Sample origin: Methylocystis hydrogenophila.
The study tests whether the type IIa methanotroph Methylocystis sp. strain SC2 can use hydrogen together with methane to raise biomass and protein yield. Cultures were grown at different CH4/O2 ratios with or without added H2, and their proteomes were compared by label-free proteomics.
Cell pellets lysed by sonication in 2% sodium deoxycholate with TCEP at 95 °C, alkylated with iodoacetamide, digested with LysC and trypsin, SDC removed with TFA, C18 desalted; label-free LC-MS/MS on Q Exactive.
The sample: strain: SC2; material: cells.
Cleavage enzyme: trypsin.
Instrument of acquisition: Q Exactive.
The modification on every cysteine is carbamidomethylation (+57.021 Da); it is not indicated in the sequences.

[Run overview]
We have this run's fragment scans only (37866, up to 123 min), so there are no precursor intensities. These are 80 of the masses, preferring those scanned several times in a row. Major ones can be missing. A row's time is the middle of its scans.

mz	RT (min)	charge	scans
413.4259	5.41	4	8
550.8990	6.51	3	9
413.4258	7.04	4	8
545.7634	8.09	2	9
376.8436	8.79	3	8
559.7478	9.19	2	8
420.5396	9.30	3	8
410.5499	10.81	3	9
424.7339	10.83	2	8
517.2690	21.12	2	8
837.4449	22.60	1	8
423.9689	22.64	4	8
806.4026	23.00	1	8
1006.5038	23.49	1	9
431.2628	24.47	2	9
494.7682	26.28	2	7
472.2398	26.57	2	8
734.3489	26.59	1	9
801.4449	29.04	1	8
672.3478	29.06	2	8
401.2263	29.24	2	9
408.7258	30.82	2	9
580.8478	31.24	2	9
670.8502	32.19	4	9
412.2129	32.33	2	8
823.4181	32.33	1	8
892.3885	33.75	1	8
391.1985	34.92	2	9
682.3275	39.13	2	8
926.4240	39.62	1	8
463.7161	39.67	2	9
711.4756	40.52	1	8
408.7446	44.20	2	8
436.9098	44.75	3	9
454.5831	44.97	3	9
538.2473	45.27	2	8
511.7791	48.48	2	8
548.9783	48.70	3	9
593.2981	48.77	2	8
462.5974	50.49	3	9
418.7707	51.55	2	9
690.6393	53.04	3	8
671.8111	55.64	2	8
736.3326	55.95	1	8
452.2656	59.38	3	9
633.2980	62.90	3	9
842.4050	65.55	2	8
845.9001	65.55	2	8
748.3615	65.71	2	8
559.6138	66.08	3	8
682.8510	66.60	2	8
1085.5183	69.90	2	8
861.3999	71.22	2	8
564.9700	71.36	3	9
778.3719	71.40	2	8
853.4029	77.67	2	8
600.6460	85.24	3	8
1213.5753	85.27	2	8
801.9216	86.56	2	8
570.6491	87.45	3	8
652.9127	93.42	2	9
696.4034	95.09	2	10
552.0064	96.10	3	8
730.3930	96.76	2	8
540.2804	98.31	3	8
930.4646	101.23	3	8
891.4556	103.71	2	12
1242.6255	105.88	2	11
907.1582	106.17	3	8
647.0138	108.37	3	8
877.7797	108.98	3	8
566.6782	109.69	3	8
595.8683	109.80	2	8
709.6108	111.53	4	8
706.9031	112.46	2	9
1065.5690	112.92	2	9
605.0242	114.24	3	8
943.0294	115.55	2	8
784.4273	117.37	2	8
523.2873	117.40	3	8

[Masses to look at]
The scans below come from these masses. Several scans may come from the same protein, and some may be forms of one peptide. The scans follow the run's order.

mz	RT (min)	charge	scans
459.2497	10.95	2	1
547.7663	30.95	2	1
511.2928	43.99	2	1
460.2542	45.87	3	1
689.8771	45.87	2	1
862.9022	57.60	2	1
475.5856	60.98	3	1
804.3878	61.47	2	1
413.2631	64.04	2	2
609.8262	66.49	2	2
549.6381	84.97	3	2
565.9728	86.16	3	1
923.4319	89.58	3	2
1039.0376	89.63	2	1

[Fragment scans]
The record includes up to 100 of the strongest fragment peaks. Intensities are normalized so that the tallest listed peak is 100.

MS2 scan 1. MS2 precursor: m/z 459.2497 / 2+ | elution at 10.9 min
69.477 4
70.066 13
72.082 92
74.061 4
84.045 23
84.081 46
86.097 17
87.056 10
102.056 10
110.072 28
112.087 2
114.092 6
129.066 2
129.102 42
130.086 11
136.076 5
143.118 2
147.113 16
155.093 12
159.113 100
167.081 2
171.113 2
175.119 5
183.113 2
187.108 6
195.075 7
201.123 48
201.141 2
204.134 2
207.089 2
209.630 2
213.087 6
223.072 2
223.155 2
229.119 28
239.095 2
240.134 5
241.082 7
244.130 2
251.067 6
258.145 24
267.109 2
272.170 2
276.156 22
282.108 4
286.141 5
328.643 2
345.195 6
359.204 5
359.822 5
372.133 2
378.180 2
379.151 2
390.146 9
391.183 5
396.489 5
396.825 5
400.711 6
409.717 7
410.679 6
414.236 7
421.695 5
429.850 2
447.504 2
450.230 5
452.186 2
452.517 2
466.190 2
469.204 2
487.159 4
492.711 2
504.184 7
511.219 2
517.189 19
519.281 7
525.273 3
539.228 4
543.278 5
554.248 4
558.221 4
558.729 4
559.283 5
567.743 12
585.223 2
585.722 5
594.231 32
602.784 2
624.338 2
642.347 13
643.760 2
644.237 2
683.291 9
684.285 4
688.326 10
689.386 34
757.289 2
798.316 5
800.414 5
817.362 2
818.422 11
Top candidate: VEGIKDEK
Estimated probability: 99%
From: Alpha-2-macroglobulin (EHO51_11575, A0A3G8M620, Methylocystis rosea)
Annotation: 72.082 (Imm-V), 201.123 (a2), 84.081 (Imm-K-NH3), 129.102 (y1-H2O), 689.386 (y6), 229.119 (b2), 258.145 (a3), 84.045 (Imm-E-H2O), 276.156 (y2), 86.097 (Imm-L/I), 147.113 (y1), 642.347 (b6), 130.086 (y1-NH3), 818.422 (y7), 102.056 (Imm-E), 519.281 (y4), 409.717 (y7²⁺), 414.236 (int. GIKD), 400.711 (y7-H2O²⁺), 345.195 (y6²⁺), 286.141 (b3), 391.183 (y3), 800.414 (y7-H2O), 624.338 (b6-H2O)

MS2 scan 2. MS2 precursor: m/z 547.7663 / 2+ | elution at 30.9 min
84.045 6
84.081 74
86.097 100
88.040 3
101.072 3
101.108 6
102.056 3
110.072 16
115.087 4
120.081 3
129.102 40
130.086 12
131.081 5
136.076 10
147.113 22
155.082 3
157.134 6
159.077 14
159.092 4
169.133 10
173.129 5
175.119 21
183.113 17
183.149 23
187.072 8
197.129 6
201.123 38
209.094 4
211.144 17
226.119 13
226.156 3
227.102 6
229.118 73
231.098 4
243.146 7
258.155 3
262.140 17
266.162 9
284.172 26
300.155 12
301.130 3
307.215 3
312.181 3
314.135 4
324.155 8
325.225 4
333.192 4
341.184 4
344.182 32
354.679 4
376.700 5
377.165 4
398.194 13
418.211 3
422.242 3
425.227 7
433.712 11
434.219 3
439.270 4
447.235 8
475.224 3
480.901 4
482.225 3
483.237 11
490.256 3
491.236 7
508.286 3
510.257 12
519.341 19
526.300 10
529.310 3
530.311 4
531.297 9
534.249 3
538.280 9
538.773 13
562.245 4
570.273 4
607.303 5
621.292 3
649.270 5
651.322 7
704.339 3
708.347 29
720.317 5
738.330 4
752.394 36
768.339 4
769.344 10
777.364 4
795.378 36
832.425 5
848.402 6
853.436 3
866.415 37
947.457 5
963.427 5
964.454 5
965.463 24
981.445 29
Top candidate: LDASGGFYHK
Estimated probability: 75%
Close rivals: anything else 25%
Annotation: 86.097 (Imm-L/I), 84.081 (Imm-K-NH3), 229.118 (b2), 129.102 (y1-H2O), 201.123 (a2), 866.415 (y8), 795.378 (y7), 981.445 (y9), 708.347 (y6), 284.172 (y2), 147.113 (y1), 110.072 (Imm-H), 159.077 (int. AS), 398.194 (y7²⁺), 130.086 (y1-NH3), 300.155 (b3), 433.712 (y8²⁺), 136.076 (Imm-Y), 266.162 (y2-H2O), 447.235 (y3), 187.072 (int. DA), 651.322 (y5), 101.108 (Imm-K), 848.402 (y8-H2O), 963.427 (y9-H2O), 131.081 (int. AS-CO), 777.364 (y7-H2O), 354.679 (y6²⁺), 88.040 (Imm-D), 120.081 (Imm-F), 482.225 (y9-H2O²⁺), 301.130 (int. YH)

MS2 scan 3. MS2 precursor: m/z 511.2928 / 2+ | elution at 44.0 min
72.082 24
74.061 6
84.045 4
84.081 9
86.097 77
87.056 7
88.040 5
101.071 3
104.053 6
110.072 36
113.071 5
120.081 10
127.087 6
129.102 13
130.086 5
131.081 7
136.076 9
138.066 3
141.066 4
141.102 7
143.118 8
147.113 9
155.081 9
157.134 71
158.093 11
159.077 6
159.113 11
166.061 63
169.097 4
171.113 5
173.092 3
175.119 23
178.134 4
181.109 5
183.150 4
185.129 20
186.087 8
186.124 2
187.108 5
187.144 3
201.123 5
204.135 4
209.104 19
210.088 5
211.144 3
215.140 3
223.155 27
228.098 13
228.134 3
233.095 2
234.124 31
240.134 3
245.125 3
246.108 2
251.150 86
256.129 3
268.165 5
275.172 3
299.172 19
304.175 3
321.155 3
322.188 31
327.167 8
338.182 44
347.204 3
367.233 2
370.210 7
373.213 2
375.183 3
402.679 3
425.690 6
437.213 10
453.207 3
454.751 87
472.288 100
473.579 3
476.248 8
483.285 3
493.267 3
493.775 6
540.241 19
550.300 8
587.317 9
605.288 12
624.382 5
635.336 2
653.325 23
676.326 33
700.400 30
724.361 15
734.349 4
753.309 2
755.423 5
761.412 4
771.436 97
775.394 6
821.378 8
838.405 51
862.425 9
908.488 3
Top candidate: IHAIDPLSR
Estimated probability: 99%
From: Alpha-2-macroglobulin (EHO51_11575, A0A3G8M620, Methylocystis rosea)
Annotation: 472.288 (y4), 771.436 (y7), 454.751 (y8²⁺), 251.150 (b2), 86.097 (Imm-L/I), 157.134 (int. AI-CO), 110.072 (Imm-H), 322.188 (b3), 700.400 (y6), 223.155 (a2), 175.119 (y1), 185.129 (int. AI), 209.104 (int. HA), 158.093 (y1-NH3), 437.213 (int. HAID), 587.317 (y5), 550.300 (b5), 88.040 (Imm-D), 181.109 (int. HA-CO), 201.123 (int. LS), 183.150 (int. PL-CO), 304.175 (b3-H2O), 228.134 (y4-NH3²⁺), 211.144 (int. PL), 245.125 (y2-NH3), 908.488 (y8)

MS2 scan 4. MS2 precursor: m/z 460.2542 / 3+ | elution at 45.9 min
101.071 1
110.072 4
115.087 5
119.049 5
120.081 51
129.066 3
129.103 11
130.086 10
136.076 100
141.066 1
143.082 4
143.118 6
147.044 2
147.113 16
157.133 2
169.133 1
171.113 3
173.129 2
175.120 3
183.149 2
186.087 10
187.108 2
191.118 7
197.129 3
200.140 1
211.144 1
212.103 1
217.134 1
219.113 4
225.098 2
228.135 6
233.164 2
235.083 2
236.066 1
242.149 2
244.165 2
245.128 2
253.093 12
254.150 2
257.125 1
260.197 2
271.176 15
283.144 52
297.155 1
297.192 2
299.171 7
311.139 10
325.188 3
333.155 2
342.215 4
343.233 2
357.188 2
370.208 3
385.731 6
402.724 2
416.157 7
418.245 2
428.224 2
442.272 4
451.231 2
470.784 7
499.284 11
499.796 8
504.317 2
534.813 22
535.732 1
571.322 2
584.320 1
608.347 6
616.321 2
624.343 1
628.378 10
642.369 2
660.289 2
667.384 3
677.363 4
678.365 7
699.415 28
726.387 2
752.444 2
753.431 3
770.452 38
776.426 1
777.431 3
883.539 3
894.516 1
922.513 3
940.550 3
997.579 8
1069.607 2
Top candidate: YFAGGLAAERPVK
Estimated probability: 99%
From: Alpha-2-macroglobulin (EHO51_11575, A0A3G8M620, Methylocystis rosea)
Annotation: 136.076 (Imm-Y), 283.144 (a2), 120.081 (Imm-F), 770.452 (y7), 699.415 (y6), 534.813 (y11²⁺), 147.113 (y1), 129.103 (y1-H2O), 186.087 (int. AGG), 130.086 (y1-NH3), 628.378 (y5), 311.139 (b2), 997.579 (y10), 191.118 (int. FA-CO), 470.784 (y9²⁺), 299.171 (int. AGGL), 143.118 (int. GL-CO), 608.347 (y12²⁺), 228.135 (int. GGL), 385.731 (y7²⁺), 115.087 (int. AA-CO), 219.113 (int. FA), 442.272 (y8²⁺), 143.082 (int. AA), 940.550 (y9), 129.066 (int. AG), 171.113 (int. GL), 197.129 (int. PV), 883.539 (y8), 753.431 (y7-NH3), 343.233 (y3), 428.224 (int. AAER), 752.444 (y7-H2O), 333.155 (int. FAGG), 242.149 (int. GLA), 357.188 (int. AER), 101.071 (int. AG-CO), 169.133 (int. PV-CO)

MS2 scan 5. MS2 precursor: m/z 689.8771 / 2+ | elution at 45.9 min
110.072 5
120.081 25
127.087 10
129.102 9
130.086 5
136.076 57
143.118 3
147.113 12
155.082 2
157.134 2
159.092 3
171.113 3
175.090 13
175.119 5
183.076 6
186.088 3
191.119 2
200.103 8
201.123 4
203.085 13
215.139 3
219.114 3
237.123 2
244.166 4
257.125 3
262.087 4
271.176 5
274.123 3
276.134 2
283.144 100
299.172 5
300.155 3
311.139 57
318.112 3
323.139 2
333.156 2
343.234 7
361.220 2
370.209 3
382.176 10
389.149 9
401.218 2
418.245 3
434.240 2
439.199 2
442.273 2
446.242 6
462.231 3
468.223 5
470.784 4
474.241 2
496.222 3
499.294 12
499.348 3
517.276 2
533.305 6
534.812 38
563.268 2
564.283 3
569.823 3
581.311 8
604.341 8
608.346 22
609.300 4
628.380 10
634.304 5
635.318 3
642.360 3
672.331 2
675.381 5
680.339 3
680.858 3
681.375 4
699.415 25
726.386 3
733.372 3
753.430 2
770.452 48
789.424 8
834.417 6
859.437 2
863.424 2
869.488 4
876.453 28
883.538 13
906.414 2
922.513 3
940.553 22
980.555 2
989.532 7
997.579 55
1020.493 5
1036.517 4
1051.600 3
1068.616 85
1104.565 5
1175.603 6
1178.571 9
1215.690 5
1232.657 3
The same neutral mass as scan 4, at another charge and at about the same time. The peaks in common include that scan's y7, y8, y8²⁺, y9, y9²⁺, y10, y11²⁺ and y12²⁺.
Top candidate: YFAGGLAAERPVK
Estimated probability: 99%
From: Alpha-2-macroglobulin (EHO51_11575, A0A3G8M620, Methylocystis rosea)
Annotation: 283.144 (a2), 1068.616 (y11), 136.076 (Imm-Y), 311.139 (b2), 997.579 (y10), 770.452 (y7), 534.812 (y11²⁺), 699.415 (y6), 120.081 (Imm-F), 608.346 (y12²⁺), 940.553 (y9), 883.538 (y8), 147.113 (y1), 499.294 (y10²⁺), 382.176 (b3), 628.380 (y5), 129.102 (y1-H2O), 581.311 (a6), 343.234 (y3), 130.086 (y1-NH3), 468.223 (a5), 299.172 (int. AGGL), 1215.690 (y12), 1036.517 (b10), 609.300 (b6), 470.784 (y9²⁺), 733.372 (b8-H2O), 171.113 (int. GL), 1051.600 (y11-NH3), 186.088 (int. AGG), 143.118 (int. GL-CO), 496.222 (b5), 680.339 (b7), 219.114 (int. FA), 439.199 (b4), 276.134 (int. FAG), 442.273 (y8²⁺), 333.156 (int. FAGG), 191.119 (int. FA-CO), 980.555 (y10-NH3), 753.430 (y7-NH3)

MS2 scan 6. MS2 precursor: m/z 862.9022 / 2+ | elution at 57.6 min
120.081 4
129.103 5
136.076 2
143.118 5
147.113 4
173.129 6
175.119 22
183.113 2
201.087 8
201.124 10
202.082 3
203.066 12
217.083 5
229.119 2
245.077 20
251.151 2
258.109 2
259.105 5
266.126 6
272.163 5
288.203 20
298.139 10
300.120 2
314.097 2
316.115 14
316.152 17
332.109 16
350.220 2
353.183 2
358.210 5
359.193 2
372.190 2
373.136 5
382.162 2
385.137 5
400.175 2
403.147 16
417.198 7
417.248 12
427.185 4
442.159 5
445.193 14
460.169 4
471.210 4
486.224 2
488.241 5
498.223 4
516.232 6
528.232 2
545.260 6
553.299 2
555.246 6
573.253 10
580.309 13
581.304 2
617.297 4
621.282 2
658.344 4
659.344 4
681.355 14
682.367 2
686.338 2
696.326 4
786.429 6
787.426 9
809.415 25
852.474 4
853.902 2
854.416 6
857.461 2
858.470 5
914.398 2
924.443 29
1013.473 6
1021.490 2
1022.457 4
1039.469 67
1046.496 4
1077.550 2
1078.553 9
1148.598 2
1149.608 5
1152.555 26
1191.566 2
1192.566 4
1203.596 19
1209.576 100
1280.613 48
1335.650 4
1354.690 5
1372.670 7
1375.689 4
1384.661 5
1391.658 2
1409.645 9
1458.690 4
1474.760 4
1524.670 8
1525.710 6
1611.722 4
Top candidate: LSDEAGLDDQTYELR
Estimated probability: 99%
From: Alpha-2-macroglobulin (EHO51_11575, A0A3G8M620, Methylocystis rosea)
Annotation: 1209.576 (y10), 1039.469 (y8), 1280.613 (y11), 924.443 (y7), 1152.555 (y9), 809.415 (y6), 175.119 (y1), 245.077 (int. DE), 288.203 (y2), 316.152 (b3), 403.147 (int. SDEA), 332.109 (int. SDE), 681.355 (y5), 316.115 (int. DEA), 445.193 (b4), 580.309 (y4), 417.248 (y3), 203.066 (int. SD), 573.253 (b6), 298.139 (b3-H2O), 201.124 (b2), 1409.645 (y12), 1524.670 (y13), 201.087 (int. EA), 417.198 (a4), 555.246 (b6-H2O), 173.129 (a2), 545.260 (a6), 516.232 (b5), 217.083 (int. DE-CO), 373.136 (int. DEAG), 1611.722 (y14), 696.326 (y12-H2O²⁺), 460.169 (int. DDQT), 498.223 (b5-H2O), 427.185 (b4-H2O), 658.344 (a7), 229.119 (int. LD), 136.076 (Imm-Y), 183.113 (b2-H2O), 1191.566 (y10-H2O), 258.109 (int. EAG), 1391.658 (y12-H2O), 853.902 (p-H2O²⁺), 686.338 (b7), 314.097 (int. SDE-H2O)

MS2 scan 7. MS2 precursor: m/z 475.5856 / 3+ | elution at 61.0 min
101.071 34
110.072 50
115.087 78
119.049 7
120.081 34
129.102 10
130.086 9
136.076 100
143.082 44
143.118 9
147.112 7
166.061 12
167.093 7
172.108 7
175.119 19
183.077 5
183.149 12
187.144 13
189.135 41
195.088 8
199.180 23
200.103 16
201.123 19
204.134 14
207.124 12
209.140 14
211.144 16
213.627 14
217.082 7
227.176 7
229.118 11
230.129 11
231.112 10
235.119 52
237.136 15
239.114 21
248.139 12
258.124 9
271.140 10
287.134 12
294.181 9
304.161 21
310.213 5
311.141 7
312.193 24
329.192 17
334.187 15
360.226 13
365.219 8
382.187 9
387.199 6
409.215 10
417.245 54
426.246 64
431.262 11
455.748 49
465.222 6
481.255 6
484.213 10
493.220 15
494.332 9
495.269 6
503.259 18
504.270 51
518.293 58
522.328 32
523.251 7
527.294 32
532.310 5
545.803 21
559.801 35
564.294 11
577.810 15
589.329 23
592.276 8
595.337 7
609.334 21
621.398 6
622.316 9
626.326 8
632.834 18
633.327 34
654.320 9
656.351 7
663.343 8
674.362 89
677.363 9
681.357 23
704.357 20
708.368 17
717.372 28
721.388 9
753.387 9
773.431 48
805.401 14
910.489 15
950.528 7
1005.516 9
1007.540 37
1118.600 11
Top candidate: AAQFPHVFTPPGR
Estimated probability: 99%
From: Alpha-2-macroglobulin (EHO51_11575, A0A3G8M620, Methylocystis rosea)
Annotation: 674.362 (y6), 115.087 (a2), 426.246 (y4), 504.270 (y9²⁺), 110.072 (Imm-H), 455.748 (y8²⁺), 773.431 (y7), 143.082 (b2), 1007.540 (y9), 120.081 (Imm-F), 633.327 (y11-NH3²⁺), 101.071 (Imm-Q), 527.294 (y5), 175.119 (y1), 632.834 (y11-H2O²⁺), 329.192 (y3), 577.810 (y10²⁺), 910.489 (y8), 334.187 (int. PHV), 213.627 (y4²⁺), 409.215 (y4-NH3), 271.140 (b3), 382.187 (int. FPH), 677.363 (y12²⁺), 656.351 (y6-H2O), 481.255 (int. FPHV), 495.269 (y9-H2O²⁺)

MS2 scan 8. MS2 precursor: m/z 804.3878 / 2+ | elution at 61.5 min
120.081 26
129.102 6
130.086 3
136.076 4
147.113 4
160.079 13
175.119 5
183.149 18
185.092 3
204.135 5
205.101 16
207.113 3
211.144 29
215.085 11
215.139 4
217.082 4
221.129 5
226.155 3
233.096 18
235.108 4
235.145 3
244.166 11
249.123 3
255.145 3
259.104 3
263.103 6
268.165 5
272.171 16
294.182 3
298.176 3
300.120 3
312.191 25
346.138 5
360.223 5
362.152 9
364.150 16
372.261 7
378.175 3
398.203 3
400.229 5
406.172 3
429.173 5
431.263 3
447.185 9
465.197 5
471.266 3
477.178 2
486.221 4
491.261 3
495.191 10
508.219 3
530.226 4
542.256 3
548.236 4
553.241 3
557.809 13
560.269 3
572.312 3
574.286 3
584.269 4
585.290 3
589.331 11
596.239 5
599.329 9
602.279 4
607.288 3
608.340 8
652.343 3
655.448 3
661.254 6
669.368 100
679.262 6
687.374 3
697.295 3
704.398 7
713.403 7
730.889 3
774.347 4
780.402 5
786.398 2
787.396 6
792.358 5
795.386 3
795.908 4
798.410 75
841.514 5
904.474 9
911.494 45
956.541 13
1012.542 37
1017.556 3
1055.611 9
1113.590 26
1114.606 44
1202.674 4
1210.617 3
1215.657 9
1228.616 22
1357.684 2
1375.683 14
Top candidate: MTFDTTIEPTAQPR
Estimated probability: 99%
From: a variant or close relative of Alpha-2-macroglobulin (EHO51_11575, A0A3G8M620, Methylocystis rosea)
Annotation: 669.368 (y6), 798.410 (y7), 911.494 (y8), 1012.542 (y9), 1113.590 (y10), 120.081 (Imm-F), 1228.616 (y11), 233.096 (b2), 272.171 (y2), 205.101 (a2), 364.150 (int. TFD), 1375.683 (y12), 215.085 (b2-H2O), 495.191 (b4), 362.152 (b3-H2O), 263.103 (int. FD), 400.229 (y3), 346.138 (int. TFD-H2O), 780.402 (y7-H2O), 465.197 (int. TFDT), 175.119 (y1), 221.129 (int. TF-CO), 792.358 (b7-H2O), 596.239 (b5), 235.108 (int. FD-CO), 217.082 (int. DT), 215.139 (int. TI), 249.123 (int. TF), 471.266 (y4), 1210.617 (y11-H2O), 572.312 (y5), 652.343 (y6-NH3), 398.203 (int. PTAQ), 795.386 (p-H2O²⁺), 255.145 (y2-NH3), 1357.684 (y12-H2O), 477.178 (b4-H2O)

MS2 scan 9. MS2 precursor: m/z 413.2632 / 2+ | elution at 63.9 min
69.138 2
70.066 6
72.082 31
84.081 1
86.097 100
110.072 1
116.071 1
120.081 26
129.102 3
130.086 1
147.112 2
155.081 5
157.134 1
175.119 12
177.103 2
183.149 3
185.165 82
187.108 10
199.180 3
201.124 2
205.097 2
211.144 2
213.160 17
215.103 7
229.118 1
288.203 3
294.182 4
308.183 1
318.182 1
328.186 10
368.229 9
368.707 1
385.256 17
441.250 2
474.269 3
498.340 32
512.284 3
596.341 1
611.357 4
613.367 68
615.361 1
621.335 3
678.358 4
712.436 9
Top candidate: LVDLPIR
Estimated probability: 99%
From: Alpha-2-macroglobulin (EHO51_11575, A0A3G8M620, Methylocystis rosea)
Annotation: 86.097 (Imm-L/I), 185.165 (a2), 613.367 (y5), 498.340 (y4), 72.082 (Imm-V), 213.160 (b2), 385.256 (y3), 175.119 (y1), 328.186 (b3), 187.108 (int. VD-CO), 368.229 (y3-NH3), 712.436 (y6), 215.103 (int. VD), 70.066 (Imm-P), 288.203 (y2), 183.149 (int. LP-CO), 201.124 (int. DL-CO), 211.144 (int. LP), 596.341 (y5-NH3), 229.118 (int. DL)

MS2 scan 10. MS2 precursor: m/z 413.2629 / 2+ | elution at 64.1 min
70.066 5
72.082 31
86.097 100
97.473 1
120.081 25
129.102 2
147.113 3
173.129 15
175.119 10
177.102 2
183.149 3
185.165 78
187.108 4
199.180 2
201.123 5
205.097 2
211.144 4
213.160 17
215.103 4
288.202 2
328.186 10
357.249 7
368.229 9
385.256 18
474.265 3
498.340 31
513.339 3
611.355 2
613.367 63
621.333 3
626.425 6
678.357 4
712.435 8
The same precursor as scan 9 and at about the same time. Shared peaks include scan 9's b2, b3, y1, y2, y3, y4, y5 and y6.
Top candidate: LVDLPIR
Estimated probability: 99%
From: Alpha-2-macroglobulin (EHO51_11575, A0A3G8M620, Methylocystis rosea)
Annotation: 86.097 (Imm-L/I), 185.165 (a2), 613.367 (y5), 498.340 (y4), 72.082 (Imm-V), 385.256 (y3), 213.160 (b2), 175.119 (y1), 328.186 (b3), 368.229 (y3-NH3), 712.435 (y6), 70.066 (Imm-P), 187.108 (int. VD-CO), 215.103 (int. VD), 211.144 (int. LP), 183.149 (int. LP-CO), 288.202 (y2)

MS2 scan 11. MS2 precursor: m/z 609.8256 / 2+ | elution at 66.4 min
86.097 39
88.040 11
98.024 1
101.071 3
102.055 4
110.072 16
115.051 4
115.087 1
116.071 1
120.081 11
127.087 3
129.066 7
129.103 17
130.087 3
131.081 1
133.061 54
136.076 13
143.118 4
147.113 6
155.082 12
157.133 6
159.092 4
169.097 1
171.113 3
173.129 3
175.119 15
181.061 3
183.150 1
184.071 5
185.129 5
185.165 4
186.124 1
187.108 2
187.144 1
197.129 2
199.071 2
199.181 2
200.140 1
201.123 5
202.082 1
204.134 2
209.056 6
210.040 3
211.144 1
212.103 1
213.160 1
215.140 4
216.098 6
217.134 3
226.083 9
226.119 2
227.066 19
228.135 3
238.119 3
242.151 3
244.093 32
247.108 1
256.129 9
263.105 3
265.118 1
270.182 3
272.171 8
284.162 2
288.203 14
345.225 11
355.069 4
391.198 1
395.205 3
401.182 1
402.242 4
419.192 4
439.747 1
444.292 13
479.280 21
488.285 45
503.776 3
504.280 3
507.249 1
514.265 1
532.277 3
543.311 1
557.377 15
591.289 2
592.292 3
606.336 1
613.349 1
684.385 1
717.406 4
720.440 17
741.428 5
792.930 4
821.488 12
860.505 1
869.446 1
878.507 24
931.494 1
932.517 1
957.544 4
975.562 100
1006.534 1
Top candidate: DQPGTYLVGLR
Estimated probability: 99%
From: Alpha-2-macroglobulin (EHO51_11575, A0A3G8M620, Methylocystis rosea)
Annotation: 975.562 (y9), 488.285 (y9²⁺), 86.097 (Imm-L/I), 244.093 (b2), 878.507 (y8), 479.280 (y9-H2O²⁺), 227.066 (b2-NH3), 720.440 (y6), 557.377 (y5), 175.119 (y1), 288.203 (y2), 444.292 (y4), 136.076 (Imm-Y), 821.488 (y7), 155.082 (int. PG), 88.040 (a1), 345.225 (y3), 256.129 (int. PGT), 226.083 (b2-H2O), 216.098 (a2), 185.165 (int. LV-CO), 143.118 (int. GL-CO), 957.544 (y9-H2O), 419.192 (int. PGTY), 402.242 (y7-H2O²⁺), 532.277 (int. PGTYL), 127.087 (int. PG-CO), 171.113 (int. GL), 238.119 (int. PGT-H2O), 101.071 (Imm-Q), 270.182 (int. LVG), 226.119 (int. QP), 265.118 (int. TY), 860.505 (y8-H2O), 213.160 (int. LV), 247.108 (int. TY-H2O), 543.311 (y10-H2O²⁺)

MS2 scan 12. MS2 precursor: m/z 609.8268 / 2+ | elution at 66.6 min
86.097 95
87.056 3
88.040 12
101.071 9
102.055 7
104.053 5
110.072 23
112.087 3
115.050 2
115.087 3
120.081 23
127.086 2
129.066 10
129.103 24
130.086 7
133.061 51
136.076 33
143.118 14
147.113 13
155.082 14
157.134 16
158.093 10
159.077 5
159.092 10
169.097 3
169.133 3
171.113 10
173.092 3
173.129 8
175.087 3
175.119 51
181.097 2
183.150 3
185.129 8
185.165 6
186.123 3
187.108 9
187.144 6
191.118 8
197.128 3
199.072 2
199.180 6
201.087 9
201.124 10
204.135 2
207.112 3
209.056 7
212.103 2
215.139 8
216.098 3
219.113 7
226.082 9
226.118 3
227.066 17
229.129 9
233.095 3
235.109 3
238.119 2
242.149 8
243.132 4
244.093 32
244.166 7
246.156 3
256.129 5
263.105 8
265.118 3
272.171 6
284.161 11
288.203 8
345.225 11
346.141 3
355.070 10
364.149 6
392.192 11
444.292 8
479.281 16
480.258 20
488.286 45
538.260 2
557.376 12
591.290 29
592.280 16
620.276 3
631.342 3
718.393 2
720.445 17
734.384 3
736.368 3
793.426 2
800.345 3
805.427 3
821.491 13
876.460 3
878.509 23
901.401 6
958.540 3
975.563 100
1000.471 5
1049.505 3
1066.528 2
Same precursor as scan 11 and at about the same time. The peaks in common include scan 11's y3, y4, y5, y6, y7, y8, y9 and y9²⁺.
Top candidate: DQPGTYLVGLR
Estimated probability: 99%
From: Alpha-2-macroglobulin (EHO51_11575, A0A3G8M620, Methylocystis rosea)
Annotation: 975.563 (y9), 86.097 (Imm-L/I), 175.119 (y1), 488.286 (y9²⁺), 136.076 (Imm-Y), 244.093 (b2), 878.509 (y8), 227.066 (b2-NH3), 720.445 (y6), 479.281 (y9-H2O²⁺), 143.118 (int. GL-CO), 155.082 (int. PG), 821.491 (y7), 88.040 (a1), 557.376 (y5), 345.225 (y3), 158.093 (y1-NH3), 171.113 (int. GL), 101.071 (Imm-Q), 226.082 (b2-H2O), 444.292 (y4), 288.203 (y2), 159.077 (int. GT), 256.129 (int. PGT), 216.098 (a2), 265.118 (int. TY), 112.087 (Imm-R-NH3), 958.540 (y9-NH3), 226.118 (int. QP), 631.342 (int. PGTYLV), 127.086 (int. PG-CO), 238.119 (int. PGT-H2O)

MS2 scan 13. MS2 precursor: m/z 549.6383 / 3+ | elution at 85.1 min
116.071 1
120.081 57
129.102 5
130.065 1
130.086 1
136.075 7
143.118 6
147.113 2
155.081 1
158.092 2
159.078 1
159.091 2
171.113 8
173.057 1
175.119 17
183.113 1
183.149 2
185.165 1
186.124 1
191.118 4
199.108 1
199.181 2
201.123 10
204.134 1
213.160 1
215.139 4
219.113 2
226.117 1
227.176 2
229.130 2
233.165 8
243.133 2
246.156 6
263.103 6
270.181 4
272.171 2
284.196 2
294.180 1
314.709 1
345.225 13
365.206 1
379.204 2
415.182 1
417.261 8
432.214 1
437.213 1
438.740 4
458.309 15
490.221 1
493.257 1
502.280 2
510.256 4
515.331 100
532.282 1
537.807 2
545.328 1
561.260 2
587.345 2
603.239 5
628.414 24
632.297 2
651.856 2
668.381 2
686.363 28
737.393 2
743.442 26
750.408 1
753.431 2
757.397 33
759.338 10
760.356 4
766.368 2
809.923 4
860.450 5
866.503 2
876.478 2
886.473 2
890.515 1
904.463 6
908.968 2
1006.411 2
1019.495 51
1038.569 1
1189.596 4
Top candidate: FIRPGDAFDIGLVAR
Estimated probability: 99%
From: a variant or close relative of Alpha-2-macroglobulin (EHO51_11575, A0A3G8M620, Methylocystis rosea)
Annotation: 515.331 (y5), 120.081 (Imm-F), 1019.495 (b9), 757.397 (b7), 686.363 (b6), 743.442 (y7), 628.414 (y6), 175.119 (y1), 458.309 (y4), 345.225 (y3), 171.113 (int. IG), 417.261 (b3), 233.165 (a2), 246.156 (y2), 143.118 (int. IG-CO), 263.103 (int. FD), 904.463 (b8), 603.239 (int. PGDAFD), 191.118 (int. AF-CO), 1189.596 (b11), 270.181 (int. GLV), 510.256 (b9²⁺), 379.204 (b7²⁺), 229.130 (y2-NH3), 158.092 (y1-NH3), 876.478 (a8), 284.196 (int. IGL), 219.113 (int. AF), 890.515 (y8), 314.709 (y6²⁺), 185.165 (int. LV-CO), 173.057 (int. GD), 213.160 (int. LV), 155.081 (int. PG)

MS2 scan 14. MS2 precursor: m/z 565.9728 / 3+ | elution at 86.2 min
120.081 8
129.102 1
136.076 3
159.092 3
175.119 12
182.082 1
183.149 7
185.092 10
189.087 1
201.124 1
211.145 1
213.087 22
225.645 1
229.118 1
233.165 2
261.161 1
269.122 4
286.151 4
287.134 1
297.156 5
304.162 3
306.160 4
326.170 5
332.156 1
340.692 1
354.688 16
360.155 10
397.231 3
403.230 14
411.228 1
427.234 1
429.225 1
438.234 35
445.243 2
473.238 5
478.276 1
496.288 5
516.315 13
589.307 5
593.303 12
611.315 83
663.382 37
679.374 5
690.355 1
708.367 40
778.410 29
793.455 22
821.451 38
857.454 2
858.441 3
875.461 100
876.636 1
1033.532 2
Top candidate: ERPLDPLPDFIVER
Estimated probability: 99%
From: Alpha-2-macroglobulin (EHO51_11575, A0A3G8M620, Methylocystis rosea)
Annotation: 875.461 (y7), 611.315 (b5), 708.367 (b6), 821.451 (b7), 663.382 (y5), 438.234 (y7²⁺), 778.410 (y6), 213.087 (int. DP), 793.455 (a7), 354.688 (b6²⁺), 403.230 (y3), 516.315 (y4), 593.303 (b5-H2O), 175.119 (y1), 360.155 (int. PDF), 185.092 (int. DP-CO), 120.081 (Imm-F), 183.149 (int. PL-CO), 297.156 (b5-H2O²⁺), 496.288 (b4), 473.238 (int. LPDF), 326.170 (int. PLD), 286.151 (b2), 269.122 (b2-NH3), 306.160 (b5²⁺), 304.162 (y2), 858.441 (y7-NH3), 1033.532 (b9), 233.165 (int. FI-CO), 857.454 (y7-H2O), 690.355 (b6-H2O), 478.276 (b4-H2O), 429.225 (y7-H2O²⁺), 411.228 (b7²⁺), 211.145 (int. PL), 261.161 (int. FI), 201.124 (int. LD-CO), 229.118 (int. LD), 287.134 (y2-NH3)

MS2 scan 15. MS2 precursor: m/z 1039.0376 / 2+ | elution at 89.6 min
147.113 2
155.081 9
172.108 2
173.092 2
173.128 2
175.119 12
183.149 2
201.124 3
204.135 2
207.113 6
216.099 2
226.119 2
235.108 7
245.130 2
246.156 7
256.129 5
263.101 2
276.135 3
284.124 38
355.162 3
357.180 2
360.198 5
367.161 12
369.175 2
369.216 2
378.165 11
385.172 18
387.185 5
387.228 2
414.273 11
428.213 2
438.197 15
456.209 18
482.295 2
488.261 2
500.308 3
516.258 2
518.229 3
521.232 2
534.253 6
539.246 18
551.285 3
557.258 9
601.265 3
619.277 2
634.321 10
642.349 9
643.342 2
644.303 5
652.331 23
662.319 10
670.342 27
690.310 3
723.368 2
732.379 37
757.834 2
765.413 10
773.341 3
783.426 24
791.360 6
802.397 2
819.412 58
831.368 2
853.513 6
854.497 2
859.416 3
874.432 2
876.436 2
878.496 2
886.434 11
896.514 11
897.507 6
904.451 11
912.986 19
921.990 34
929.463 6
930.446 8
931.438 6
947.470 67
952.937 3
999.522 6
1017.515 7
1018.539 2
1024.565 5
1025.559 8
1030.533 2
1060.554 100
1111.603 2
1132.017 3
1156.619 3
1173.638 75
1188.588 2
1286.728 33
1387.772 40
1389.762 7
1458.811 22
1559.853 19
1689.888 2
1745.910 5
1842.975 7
Top candidate: none found

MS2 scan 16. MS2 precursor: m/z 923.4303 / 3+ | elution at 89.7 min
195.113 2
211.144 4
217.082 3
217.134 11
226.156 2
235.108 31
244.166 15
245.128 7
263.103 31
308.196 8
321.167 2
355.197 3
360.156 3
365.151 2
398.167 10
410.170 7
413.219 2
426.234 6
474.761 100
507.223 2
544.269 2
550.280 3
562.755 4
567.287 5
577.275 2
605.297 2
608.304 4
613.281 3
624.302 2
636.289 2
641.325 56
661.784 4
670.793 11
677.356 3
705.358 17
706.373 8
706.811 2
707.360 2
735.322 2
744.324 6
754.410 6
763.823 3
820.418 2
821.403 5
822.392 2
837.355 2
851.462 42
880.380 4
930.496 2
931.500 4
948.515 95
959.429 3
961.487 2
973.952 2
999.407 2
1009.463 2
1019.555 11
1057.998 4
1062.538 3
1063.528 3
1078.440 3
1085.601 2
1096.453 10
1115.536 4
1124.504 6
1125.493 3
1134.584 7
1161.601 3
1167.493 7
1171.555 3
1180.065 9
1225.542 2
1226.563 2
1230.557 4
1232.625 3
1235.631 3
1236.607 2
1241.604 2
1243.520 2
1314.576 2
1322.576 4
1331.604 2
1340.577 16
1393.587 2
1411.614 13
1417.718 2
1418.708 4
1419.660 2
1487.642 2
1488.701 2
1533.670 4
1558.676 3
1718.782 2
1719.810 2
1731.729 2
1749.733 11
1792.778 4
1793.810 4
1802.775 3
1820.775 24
Top candidate: DFFPFPAHGVETSDSDAPPLPGNEPK
Estimated probability: 98%
From: a variant or close relative of Alpha-2-macroglobulin (EHO51_11575, A0A3G8M620, Methylocystis rosea)
Annotation: 474.761 (y9²⁺), 948.515 (y9), 641.325 (y6), 851.462 (y8), 235.108 (a2), 263.103 (b2), 1820.775 (b17), 244.166 (y2), 1749.733 (b16), 217.134 (int. FP-CO), 1019.555 (y10), 398.167 (int. PGNE), 1180.065 (y23²⁺), 308.196 (int. PPL), 410.170 (b3), 245.128 (int. FP), 1134.584 (y11), 426.234 (y8²⁺), 754.410 (y7), 1057.998 (y21²⁺), 608.304 (int. PLPGNE), 1115.536 (b10), 1792.778 (a17), 211.144 (int. PL), 1802.775 (b17-H2O), 550.280 (int. PFPAH), 355.197 (y3-H2O), 1171.555 (y23-NH3²⁺), 226.156 (y2-H2O), 624.302 (y6-NH3), 321.167 (y6²⁺), 1731.729 (b16-H2O), 507.223 (b4), 195.113 (int. PP), 930.496 (y9-H2O), 413.219 (int. PFPA), 544.269 (y5), 973.952 (y19²⁺), 1226.563 (b11-H2O)

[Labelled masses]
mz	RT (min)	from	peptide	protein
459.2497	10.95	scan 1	VEGIKDEK	Alpha-2-macroglobulin (A0A3G8M620)
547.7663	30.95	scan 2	LDASGGFYHK (uncertain)	-
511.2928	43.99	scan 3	IHAIDPLSR	Alpha-2-macroglobulin (A0A3G8M620)
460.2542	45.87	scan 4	YFAGGLAAERPVK	Alpha-2-macroglobulin (A0A3G8M620)
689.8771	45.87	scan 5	YFAGGLAAERPVK	Alpha-2-macroglobulin (A0A3G8M620)
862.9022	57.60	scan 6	LSDEAGLDDQTYELR	Alpha-2-macroglobulin (A0A3G8M620)
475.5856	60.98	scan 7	AAQFPHVFTPPGR	Alpha-2-macroglobulin (A0A3G8M620)
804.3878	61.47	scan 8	MTFDTTIEPTAQPR	a variant or close relative of Alpha-2-macroglobulin (A0A3G8M620)
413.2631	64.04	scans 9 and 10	LVDLPIR	Alpha-2-macroglobulin (A0A3G8M620)
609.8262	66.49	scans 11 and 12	DQPGTYLVGLR	Alpha-2-macroglobulin (A0A3G8M620)
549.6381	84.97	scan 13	FIRPGDAFDIGLVAR	a variant or close relative of Alpha-2-macroglobulin (A0A3G8M620)
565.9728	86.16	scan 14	ERPLDPLPDFIVER	Alpha-2-macroglobulin (A0A3G8M620)
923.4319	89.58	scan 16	DFFPFPAHGVETSDSDAPPLPGNEPK	a variant or close relative of Alpha-2-macroglobulin (A0A3G8M620)
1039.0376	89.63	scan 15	unknown	-

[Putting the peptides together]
- Scans 1, 3, 4, 5, 6, 7, 8, 9, 10, 11, 12, 13, 14 and 16: 11 peptides of Alpha-2-macroglobulin (EHO51_11575, A0A3G8M620, Methylocystis rosea) or of its close relatives.